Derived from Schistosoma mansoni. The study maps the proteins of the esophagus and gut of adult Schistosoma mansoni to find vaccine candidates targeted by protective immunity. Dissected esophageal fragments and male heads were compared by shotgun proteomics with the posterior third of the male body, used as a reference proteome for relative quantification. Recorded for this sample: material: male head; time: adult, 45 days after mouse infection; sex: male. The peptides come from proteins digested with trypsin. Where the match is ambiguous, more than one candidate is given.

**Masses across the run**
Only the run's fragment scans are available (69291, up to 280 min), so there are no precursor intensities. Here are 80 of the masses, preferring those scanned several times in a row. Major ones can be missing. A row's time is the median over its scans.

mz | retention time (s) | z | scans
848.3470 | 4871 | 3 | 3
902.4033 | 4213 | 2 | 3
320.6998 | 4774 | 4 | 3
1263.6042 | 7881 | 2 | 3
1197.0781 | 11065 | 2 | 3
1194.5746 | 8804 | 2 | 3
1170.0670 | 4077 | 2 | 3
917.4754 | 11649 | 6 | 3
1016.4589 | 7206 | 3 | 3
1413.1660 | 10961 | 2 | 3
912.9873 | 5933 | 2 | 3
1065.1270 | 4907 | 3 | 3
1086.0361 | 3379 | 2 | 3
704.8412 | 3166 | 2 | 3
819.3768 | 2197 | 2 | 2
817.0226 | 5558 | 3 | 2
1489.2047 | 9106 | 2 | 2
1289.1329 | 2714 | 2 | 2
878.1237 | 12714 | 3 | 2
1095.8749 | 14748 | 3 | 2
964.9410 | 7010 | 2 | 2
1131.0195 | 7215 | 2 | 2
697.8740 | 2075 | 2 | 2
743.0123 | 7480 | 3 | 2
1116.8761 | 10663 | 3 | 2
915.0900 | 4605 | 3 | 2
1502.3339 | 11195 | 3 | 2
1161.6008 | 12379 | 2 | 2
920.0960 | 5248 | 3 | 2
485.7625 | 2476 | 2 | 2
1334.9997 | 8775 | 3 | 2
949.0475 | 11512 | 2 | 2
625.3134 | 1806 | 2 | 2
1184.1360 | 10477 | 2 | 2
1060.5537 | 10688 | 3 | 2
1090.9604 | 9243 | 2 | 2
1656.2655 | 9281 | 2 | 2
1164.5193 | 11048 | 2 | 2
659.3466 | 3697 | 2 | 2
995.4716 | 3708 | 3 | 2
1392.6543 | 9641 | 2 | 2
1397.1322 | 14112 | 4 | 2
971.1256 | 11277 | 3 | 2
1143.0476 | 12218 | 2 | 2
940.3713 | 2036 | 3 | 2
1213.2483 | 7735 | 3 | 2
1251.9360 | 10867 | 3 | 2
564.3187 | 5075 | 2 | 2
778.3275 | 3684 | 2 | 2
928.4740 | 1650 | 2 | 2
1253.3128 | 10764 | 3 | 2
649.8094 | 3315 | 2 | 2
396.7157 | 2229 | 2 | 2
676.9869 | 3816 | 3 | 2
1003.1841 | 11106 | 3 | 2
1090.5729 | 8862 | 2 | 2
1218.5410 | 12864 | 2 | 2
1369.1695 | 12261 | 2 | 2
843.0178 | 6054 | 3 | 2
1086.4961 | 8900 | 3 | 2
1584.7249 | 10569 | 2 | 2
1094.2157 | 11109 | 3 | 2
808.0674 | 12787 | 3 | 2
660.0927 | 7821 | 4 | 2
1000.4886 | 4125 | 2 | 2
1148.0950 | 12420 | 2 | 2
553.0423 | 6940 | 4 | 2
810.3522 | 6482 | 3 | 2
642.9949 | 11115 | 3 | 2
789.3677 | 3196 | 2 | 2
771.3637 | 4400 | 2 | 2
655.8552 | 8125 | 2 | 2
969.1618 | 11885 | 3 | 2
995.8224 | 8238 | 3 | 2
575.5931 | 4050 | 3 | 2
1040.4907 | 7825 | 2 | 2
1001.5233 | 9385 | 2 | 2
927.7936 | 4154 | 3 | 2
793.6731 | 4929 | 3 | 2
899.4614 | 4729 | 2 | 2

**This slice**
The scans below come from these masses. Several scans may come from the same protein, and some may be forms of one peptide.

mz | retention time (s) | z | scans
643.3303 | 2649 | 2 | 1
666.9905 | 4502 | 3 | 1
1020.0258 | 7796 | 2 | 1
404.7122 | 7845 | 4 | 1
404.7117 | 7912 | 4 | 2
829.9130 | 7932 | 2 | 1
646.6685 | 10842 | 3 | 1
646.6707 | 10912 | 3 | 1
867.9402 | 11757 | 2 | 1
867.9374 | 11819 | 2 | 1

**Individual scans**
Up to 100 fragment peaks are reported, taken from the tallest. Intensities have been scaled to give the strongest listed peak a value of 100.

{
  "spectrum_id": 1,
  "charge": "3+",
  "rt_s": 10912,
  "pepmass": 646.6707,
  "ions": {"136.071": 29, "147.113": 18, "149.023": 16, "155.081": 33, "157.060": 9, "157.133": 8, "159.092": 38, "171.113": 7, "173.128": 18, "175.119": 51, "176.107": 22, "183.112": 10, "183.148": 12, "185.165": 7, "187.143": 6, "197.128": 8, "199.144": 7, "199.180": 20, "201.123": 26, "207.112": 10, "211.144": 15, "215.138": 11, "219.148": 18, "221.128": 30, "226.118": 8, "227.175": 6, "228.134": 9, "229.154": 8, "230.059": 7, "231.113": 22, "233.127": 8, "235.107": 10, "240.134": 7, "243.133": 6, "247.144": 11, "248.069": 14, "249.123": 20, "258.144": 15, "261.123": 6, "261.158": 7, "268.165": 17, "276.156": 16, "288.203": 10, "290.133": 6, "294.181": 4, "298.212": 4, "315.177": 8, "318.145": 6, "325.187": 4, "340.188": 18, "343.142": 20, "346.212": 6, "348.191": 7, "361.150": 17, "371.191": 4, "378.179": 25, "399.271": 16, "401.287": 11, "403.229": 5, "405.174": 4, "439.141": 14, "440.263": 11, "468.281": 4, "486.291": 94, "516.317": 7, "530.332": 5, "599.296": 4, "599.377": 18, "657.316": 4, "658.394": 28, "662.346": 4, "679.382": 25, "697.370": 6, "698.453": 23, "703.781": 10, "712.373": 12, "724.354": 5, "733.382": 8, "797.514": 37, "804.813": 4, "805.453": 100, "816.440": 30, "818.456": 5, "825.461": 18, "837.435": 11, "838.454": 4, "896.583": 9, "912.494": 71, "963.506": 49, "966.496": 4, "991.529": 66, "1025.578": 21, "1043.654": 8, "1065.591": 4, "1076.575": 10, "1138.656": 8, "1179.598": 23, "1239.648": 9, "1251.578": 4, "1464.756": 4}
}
Suggested sequence: C(+57.02)SLIAGPYLFHYLLDR [near certain]
Protein: Vesicle-trafficking protein SEC22b (A0A3Q0KEG2)
Marked peaks: y1 at 175.12; b2-H2O at 230.06; b2 at 248.07; y5²⁺ at 340.19; b3-H2O at 343.14; b3 at 361.15; y3 at 403.23; y4 at 516.32; y5-NH3 at 662.35; y5 at 679.38; y11²⁺ at 697.37; y6 at 816.44; y7 at 963.51; y8 at 1076.58; y9 at 1239.65; y12 at 1464.76
Another precursor seems to contribute: FTFVVVLPLEK, 2+, precursor 646.39. Ions: y1 at 147.11; b2 at 249.12; y2 at 276.16; y4 at 486.29; y5 at 599.38; y7 at 797.51; y8 at 896.58; y9 at 1043.65

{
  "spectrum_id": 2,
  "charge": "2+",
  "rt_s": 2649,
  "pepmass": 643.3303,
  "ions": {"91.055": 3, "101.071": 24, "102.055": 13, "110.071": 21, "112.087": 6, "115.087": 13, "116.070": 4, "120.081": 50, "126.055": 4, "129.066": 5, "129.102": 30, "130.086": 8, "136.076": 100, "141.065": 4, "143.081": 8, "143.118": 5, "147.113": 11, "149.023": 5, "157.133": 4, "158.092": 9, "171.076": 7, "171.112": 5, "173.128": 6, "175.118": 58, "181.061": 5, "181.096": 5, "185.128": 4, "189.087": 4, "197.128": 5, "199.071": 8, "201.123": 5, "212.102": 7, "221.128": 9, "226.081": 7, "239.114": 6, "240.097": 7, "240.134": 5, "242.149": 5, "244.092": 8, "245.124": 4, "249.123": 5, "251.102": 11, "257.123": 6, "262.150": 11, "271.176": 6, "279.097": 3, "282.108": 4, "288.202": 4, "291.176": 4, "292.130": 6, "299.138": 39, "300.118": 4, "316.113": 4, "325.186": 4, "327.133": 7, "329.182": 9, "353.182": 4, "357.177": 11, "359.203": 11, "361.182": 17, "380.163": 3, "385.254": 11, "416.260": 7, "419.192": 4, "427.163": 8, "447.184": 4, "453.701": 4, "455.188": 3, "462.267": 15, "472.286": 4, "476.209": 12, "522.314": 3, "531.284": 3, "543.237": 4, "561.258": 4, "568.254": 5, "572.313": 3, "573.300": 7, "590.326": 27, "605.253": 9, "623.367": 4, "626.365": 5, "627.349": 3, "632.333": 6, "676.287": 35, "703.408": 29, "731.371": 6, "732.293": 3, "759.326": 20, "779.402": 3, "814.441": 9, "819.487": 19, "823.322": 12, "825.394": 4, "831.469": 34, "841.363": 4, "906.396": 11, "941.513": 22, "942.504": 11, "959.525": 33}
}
Suggested sequence: YYQQIQTVSR [near certain]
Protein: Vesicle-trafficking protein SEC22b (A0A3Q0KEG2)
Marked peaks: Imm-Q at 101.07; Imm-R-NH3 at 112.09; Imm-Y at 136.08; y1-NH3 at 158.09; y1 at 175.12; y2-NH3 at 245.12; y2 at 262.15; a2 at 299.14; b2 at 327.13; int. QTV at 329.18; b3 at 455.19; y4 at 462.27; y5-H2O at 572.31; y5-NH3 at 573.30; y5 at 590.33; y6 at 703.41; y7-NH3 at 814.44; y7 at 831.47; y8-H2O at 941.51; y8-NH3 at 942.50; y8 at 959.53

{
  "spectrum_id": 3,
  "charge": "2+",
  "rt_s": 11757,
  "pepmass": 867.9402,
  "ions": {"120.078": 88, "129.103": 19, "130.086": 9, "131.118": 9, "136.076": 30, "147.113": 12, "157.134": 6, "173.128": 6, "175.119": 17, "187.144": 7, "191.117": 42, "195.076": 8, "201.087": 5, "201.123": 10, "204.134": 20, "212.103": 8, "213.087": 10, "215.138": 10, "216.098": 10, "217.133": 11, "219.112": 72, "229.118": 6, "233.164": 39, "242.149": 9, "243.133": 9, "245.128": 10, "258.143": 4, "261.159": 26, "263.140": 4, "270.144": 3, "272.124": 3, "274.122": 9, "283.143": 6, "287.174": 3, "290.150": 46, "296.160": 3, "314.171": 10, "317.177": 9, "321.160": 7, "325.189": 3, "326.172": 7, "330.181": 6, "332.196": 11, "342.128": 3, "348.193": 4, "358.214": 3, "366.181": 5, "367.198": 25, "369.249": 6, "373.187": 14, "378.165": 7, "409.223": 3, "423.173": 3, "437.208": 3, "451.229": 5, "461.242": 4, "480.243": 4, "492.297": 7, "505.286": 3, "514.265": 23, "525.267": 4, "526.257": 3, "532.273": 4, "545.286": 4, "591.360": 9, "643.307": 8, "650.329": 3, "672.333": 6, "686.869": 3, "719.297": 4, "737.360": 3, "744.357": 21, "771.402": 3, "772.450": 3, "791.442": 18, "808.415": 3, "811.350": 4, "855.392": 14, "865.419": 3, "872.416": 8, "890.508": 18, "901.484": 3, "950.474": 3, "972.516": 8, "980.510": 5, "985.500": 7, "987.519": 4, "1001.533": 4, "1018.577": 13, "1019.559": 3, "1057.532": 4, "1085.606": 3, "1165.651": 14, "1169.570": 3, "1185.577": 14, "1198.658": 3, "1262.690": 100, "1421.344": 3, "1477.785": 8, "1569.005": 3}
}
Suggested sequence: AFAFLEAIQTEFYGK [near certain]
Protein: Vesicle-trafficking protein SEC22b (A0A3Q0KEG2)
Marked peaks: Imm-F at 120.08; y1-H2O at 129.10; y1-NH3 at 130.09; Imm-Y at 136.08; y1 at 147.11; a2 at 191.12; y2 at 204.13; b2 at 219.11; b3 at 290.15; int. LEA-H2O at 296.16; int. LEA at 314.17; int. AFL at 332.20; int. FAF at 366.18; y3 at 367.20; int. TEF at 378.17; int. AFLE at 461.24; y4 at 514.27; y5 at 643.31; y6 at 744.36; y7-NH3 at 855.39; y7 at 872.42; y8 at 985.50; y10 at 1185.58

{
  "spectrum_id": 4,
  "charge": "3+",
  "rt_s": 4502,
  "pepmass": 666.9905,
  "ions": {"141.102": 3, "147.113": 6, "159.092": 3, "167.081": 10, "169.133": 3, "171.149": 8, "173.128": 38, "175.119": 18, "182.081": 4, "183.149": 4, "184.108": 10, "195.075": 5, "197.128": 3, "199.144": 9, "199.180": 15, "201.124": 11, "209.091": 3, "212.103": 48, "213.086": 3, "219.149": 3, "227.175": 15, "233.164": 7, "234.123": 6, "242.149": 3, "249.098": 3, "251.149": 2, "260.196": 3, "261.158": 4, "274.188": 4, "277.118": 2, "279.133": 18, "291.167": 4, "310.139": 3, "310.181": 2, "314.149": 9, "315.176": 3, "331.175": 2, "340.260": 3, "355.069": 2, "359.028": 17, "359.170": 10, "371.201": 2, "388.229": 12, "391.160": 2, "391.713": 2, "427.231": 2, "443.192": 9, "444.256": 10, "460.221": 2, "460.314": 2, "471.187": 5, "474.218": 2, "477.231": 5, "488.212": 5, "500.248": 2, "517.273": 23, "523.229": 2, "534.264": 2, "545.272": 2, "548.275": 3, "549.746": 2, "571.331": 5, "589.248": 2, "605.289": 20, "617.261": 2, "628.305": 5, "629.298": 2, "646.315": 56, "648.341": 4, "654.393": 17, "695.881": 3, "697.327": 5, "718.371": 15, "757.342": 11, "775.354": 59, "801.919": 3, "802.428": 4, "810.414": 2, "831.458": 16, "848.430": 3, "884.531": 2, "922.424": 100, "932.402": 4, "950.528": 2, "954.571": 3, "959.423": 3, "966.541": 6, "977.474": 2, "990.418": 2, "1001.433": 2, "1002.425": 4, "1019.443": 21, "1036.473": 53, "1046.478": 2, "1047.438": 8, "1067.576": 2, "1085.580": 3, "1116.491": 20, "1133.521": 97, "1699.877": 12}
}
Suggested sequence: no peptide assigned
Several fragments fit a peptide of similar m/z: SLPNFEEENVR, 2+, precursor 667.32. Ions: y1 at 175.12; b2 at 201.12; y2 at 274.19; y3 at 388.23; y4 at 517.27; y5 at 646.32; y6 at 775.35; y7 at 922.42; y8 at 1036.47; y9 at 1133.52

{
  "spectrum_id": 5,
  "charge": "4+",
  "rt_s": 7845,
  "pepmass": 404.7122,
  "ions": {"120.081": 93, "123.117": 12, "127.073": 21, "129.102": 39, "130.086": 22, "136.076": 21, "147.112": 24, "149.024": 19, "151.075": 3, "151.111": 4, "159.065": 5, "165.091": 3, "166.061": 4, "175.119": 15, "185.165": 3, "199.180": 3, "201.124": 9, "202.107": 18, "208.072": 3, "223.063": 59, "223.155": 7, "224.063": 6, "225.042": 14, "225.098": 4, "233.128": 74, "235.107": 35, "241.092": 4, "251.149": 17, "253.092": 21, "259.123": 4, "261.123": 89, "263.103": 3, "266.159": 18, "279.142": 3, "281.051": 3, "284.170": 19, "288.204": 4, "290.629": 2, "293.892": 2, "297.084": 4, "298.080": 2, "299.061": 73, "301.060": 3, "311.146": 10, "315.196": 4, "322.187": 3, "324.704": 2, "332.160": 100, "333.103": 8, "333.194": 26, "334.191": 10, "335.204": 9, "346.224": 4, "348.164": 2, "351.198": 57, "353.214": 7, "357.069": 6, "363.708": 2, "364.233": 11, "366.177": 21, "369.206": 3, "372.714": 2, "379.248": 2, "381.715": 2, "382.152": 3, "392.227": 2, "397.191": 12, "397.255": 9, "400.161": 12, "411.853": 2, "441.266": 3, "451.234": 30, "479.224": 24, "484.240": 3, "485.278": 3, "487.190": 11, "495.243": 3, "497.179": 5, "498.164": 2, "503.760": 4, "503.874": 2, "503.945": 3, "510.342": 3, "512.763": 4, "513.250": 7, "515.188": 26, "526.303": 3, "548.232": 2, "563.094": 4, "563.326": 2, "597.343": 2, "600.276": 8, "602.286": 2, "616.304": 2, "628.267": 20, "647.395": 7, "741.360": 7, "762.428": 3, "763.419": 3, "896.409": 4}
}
Suggested sequence: PYAFLDFDHIIHK [near certain]
Protein: Vesicle-trafficking protein SEC22b (A0A3Q0KEG2)
Marked peaks: Imm-F at 120.08; y1-H2O at 129.10; y1-NH3 at 130.09; Imm-Y at 136.08; y1 at 147.11; a2 at 233.13; b2 at 261.12; y2-H2O at 266.16; y2 at 284.17; b3 at 332.16; int. HII at 364.23; int. DHI at 366.18; y6-H2O²⁺ at 372.71; y3-H2O at 379.25; y6²⁺ at 381.72; y3 at 397.26; int. FDH at 400.16; a4 at 451.23; b4 at 479.22; y8-H2O²⁺ at 503.76; y4 at 510.34; y8²⁺ at 512.76; int. DFDH at 515.19; y5 at 647.40; y6 at 762.43

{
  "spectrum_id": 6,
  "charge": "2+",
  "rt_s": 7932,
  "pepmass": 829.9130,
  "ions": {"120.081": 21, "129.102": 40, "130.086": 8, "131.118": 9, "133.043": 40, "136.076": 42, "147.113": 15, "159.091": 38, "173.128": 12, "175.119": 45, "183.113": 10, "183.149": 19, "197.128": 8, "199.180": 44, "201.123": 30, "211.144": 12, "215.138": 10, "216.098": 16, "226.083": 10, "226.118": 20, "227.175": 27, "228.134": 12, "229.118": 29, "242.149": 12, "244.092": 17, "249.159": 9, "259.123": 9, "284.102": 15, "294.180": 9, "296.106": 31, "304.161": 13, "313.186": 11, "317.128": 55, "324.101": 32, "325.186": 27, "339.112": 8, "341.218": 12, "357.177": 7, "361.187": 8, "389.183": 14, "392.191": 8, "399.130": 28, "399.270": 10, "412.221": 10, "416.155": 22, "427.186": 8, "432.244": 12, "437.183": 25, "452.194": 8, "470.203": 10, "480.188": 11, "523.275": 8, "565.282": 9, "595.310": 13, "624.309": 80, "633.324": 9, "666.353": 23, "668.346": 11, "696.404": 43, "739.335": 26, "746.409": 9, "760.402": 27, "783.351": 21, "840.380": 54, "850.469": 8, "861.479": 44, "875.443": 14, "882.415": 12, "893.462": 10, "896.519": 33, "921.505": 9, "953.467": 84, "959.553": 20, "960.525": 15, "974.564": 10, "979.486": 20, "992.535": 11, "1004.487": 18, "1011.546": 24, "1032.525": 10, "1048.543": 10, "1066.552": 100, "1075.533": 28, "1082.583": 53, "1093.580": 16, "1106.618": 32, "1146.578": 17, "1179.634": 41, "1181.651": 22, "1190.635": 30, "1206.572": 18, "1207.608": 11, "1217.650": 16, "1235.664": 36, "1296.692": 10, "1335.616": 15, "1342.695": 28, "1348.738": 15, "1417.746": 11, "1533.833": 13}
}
Suggested sequence: GVC(+57.02)YIILTDSQFSR [near certain]
Protein: Vesicle-trafficking protein SEC22b (A0A3Q0KEG2)
Marked peaks: Imm-F at 120.08; a2 at 129.10; Imm-C(cam) at 133.04; Imm-Y at 136.08; y1 at 175.12; b3 at 317.13; y3-NH3 at 392.19; int. C(+57.02)YI at 437.18; a4 at 452.19; b4 at 480.19; y5 at 624.31; y6 at 739.34; y7 at 840.38; y8 at 953.47; y9-H2O at 1048.54; y9 at 1066.55; y10 at 1179.63; y11 at 1342.70

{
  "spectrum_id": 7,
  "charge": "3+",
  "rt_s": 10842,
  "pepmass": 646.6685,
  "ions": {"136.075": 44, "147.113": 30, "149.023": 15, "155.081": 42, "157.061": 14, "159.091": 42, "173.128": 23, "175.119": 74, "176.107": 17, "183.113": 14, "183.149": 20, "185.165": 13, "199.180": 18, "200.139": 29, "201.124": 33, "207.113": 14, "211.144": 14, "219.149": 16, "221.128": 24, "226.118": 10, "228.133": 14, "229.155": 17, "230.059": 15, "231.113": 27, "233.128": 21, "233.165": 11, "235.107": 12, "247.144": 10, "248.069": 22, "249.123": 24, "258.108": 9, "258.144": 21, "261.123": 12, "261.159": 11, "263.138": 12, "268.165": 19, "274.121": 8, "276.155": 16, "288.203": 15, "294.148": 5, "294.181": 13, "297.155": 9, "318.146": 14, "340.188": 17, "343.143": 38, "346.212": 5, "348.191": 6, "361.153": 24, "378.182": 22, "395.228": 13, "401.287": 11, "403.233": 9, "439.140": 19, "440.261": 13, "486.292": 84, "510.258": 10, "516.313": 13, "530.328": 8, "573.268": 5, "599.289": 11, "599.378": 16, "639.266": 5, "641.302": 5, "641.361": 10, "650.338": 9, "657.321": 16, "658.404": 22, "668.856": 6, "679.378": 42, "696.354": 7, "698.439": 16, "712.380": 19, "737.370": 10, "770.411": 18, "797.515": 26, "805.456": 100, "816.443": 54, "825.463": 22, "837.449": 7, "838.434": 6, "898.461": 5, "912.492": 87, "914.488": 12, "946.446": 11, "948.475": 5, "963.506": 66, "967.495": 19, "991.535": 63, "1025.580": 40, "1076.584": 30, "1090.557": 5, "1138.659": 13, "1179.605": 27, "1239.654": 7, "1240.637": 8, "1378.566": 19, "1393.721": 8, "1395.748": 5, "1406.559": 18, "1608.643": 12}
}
The same precursor as scan 1. The peaks in common include that scan's y3, y4, y5, y5²⁺, y6, y7, y8 and y9.
Suggested sequence: C(+57.02)SLIAGPYLFHYLLDR [near certain]
Protein: Vesicle-trafficking protein SEC22b (A0A3Q0KEG2)
Marked peaks: Imm-Y at 136.08; y1 at 175.12; int. AGP at 226.12; b2-H2O at 230.06; b2 at 248.07; int. GPY at 318.15; y5²⁺ at 340.19; b3-H2O at 343.14; b3 at 361.15; y3 at 403.23; y4 at 516.31; y10²⁺ at 668.86; y5 at 679.38; y6 at 816.44; y14-NH3²⁺ at 837.45; y7 at 963.51; y8 at 1076.58; y9 at 1239.65; y11 at 1393.72

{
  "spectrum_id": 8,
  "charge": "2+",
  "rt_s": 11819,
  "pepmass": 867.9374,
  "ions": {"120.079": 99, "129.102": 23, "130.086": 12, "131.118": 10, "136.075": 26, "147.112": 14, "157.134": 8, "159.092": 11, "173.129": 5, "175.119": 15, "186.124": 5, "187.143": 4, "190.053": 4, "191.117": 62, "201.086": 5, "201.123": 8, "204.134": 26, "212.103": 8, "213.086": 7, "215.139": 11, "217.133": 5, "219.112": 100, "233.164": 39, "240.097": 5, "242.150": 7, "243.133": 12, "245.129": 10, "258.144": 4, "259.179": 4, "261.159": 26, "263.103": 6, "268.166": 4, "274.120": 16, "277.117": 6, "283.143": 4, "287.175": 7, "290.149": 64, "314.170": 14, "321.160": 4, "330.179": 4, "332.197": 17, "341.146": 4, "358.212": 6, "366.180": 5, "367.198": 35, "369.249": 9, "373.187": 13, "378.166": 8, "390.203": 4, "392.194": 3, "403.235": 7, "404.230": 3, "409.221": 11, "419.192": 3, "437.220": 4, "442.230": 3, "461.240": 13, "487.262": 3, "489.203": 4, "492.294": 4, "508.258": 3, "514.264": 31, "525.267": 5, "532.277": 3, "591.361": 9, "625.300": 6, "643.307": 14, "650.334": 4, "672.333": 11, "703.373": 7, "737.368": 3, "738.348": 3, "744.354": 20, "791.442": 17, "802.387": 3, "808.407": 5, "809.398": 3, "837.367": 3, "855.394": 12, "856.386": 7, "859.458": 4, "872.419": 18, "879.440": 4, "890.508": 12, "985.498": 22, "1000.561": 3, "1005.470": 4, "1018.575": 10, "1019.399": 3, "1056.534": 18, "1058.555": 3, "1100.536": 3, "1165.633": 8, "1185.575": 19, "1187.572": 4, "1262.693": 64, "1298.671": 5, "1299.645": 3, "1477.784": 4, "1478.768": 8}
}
The same precursor as scan 3. Shared peaks include that scan's y2, y3, y4, y5, y6, y7, y8 and y10.
Suggested sequence: AFAFLEAIQTEFYGK [near certain]
Protein: Vesicle-trafficking protein SEC22b (A0A3Q0KEG2)
Marked peaks: Imm-F at 120.08; y1-H2O at 129.10; y1-NH3 at 130.09; Imm-Y at 136.08; y1 at 147.11; y2-H2O at 186.12; a2 at 191.12; int. EA at 201.09; y2 at 204.13; int. LE-CO at 215.14; b2 at 219.11; int. FL-CO at 233.16; int. IQ at 242.15; int. LE at 243.13; int. FL at 261.16; int. EF at 277.12; b3 at 290.15; int. LEA at 314.17; int. AFL at 332.20; int. FAF at 366.18; y3 at 367.20; int. TEF at 378.17; int. FLE at 390.20; a4 at 409.22; b4 at 437.22; int. EAIQ at 442.23; int. AFLE at 461.24; y4 at 514.26; y5-H2O at 625.30; y5 at 643.31; y6 at 744.35; y7-NH3 at 855.39; y7 at 872.42; y8 at 985.50; y9 at 1056.53; y10 at 1185.58; y11 at 1298.67

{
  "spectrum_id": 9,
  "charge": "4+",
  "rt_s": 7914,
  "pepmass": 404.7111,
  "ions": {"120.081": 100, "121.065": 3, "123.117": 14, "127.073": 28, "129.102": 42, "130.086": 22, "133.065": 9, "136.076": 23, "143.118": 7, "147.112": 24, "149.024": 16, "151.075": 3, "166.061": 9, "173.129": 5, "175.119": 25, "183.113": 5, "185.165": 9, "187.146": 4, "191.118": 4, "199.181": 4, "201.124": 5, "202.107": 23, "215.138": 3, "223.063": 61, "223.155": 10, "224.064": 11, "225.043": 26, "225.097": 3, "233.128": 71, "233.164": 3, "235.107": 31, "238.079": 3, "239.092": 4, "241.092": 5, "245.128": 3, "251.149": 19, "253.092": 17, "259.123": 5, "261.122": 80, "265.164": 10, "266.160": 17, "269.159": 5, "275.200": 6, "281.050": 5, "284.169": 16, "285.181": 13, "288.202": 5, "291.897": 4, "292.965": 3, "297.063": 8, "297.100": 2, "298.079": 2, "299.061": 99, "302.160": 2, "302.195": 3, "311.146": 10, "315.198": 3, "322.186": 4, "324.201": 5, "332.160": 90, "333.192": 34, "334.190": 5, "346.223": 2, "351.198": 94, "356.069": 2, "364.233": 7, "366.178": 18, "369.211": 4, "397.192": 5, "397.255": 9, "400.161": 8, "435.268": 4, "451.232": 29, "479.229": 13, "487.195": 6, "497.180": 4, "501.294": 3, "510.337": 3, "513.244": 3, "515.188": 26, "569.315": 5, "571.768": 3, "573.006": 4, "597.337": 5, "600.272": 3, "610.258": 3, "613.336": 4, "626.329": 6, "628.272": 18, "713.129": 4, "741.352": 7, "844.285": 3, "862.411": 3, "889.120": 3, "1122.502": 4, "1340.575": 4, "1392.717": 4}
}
Same precursor as scan 5. Shared peaks include that scan's b2, b3, b4, y1, y2, y3 and y4.
Suggested sequence: PYAFLDFDHIIHK [near certain]
Protein: Vesicle-trafficking protein SEC22b (A0A3Q0KEG2)
Marked peaks: Imm-F at 120.08; y1-H2O at 129.10; y1-NH3 at 130.09; Imm-Y at 136.08; y1 at 147.11; a2 at 233.13; b2 at 261.12; y2-H2O at 266.16; y2 at 284.17; y5²⁺ at 324.20; b3 at 332.16; int. HII at 364.23; int. DHI at 366.18; y3 at 397.26; int. FDH at 400.16; a4 at 451.23; b4 at 479.23; int. HIIH at 501.29; y4 at 510.34; int. FDHI at 513.24; int. DFDH at 515.19; y9²⁺ at 569.32

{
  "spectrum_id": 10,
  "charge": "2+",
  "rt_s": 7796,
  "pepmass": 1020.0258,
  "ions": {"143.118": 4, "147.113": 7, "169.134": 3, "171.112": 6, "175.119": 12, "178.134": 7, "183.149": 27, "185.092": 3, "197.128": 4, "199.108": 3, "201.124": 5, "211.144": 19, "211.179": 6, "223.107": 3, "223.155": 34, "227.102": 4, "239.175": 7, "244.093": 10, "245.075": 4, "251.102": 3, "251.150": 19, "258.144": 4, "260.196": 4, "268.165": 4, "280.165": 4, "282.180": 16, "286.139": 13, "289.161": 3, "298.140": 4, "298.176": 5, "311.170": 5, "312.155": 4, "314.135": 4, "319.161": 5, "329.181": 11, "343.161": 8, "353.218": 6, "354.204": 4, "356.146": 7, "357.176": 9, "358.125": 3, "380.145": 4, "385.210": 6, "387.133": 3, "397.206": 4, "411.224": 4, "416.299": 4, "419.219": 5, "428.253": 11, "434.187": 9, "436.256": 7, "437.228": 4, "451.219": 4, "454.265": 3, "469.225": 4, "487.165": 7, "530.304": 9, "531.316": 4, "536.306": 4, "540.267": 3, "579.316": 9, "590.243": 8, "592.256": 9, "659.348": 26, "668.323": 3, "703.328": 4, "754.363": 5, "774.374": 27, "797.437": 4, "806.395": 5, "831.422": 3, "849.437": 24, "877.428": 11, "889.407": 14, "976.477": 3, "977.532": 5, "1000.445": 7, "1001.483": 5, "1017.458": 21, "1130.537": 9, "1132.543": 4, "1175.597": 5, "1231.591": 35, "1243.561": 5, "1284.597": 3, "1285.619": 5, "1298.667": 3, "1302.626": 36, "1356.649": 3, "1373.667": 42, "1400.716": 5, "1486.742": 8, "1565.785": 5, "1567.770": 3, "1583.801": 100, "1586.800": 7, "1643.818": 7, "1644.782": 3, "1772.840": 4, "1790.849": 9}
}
Suggested sequence: VADGLPLAATIQDDEQLNR [near certain]
Protein: Vesicle-trafficking protein SEC22b (A0A3Q0KEG2)
Marked peaks: a2 at 143.12; b2 at 171.11; y1 at 175.12; int. LP-CO at 183.15; int. LP at 211.14; int. QD at 244.09; int. DE at 245.08; a3 at 258.14; int. GLP at 268.17; int. PLA at 282.18; b3 at 286.14; y2 at 289.16; b4 at 343.16; int. PLAA at 353.22; int. IQD at 357.18; int. PLAAT at 454.27; y4 at 530.30; y5 at 659.35; y6 at 774.37; y7 at 889.41; y8 at 1017.46; y9 at 1130.54; y10 at 1231.59; y11 at 1302.63; y12-NH3 at 1356.65; y12 at 1373.67; y13 at 1486.74; y14-H2O at 1565.79; y14 at 1583.80

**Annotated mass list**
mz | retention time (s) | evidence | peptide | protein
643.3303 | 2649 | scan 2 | YYQQIQTVSR | Vesicle-trafficking protein SEC22b (A0A3Q0KEG2)
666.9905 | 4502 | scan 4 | no label | -
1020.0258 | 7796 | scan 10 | VADGLPLAATIQDDEQLNR | Vesicle-trafficking protein SEC22b (A0A3Q0KEG2)
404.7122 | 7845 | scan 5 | PYAFLDFDHIIHK | Vesicle-trafficking protein SEC22b (A0A3Q0KEG2)
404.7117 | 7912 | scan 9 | PYAFLDFDHIIHK | Vesicle-trafficking protein SEC22b (A0A3Q0KEG2)
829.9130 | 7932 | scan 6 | GVC(+57.02)YIILTDSQFSR | Vesicle-trafficking protein SEC22b (A0A3Q0KEG2)
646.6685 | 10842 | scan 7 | C(+57.02)SLIAGPYLFHYLLDR | Vesicle-trafficking protein SEC22b (A0A3Q0KEG2)
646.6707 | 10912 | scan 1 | C(+57.02)SLIAGPYLFHYLLDR | Vesicle-trafficking protein SEC22b (A0A3Q0KEG2)
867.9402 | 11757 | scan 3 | AFAFLEAIQTEFYGK | Vesicle-trafficking protein SEC22b (A0A3Q0KEG2)
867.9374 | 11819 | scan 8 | AFAFLEAIQTEFYGK | Vesicle-trafficking protein SEC22b (A0A3Q0KEG2)

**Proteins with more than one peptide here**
- Scans 1, 2, 3, 5, 6, 7, 8, 9 and 10: 6 peptides of Vesicle-trafficking protein SEC22b (A0A3Q0KEG2). These scans cover residues 10-28, 52-81 and 84-121 of its 214 residues.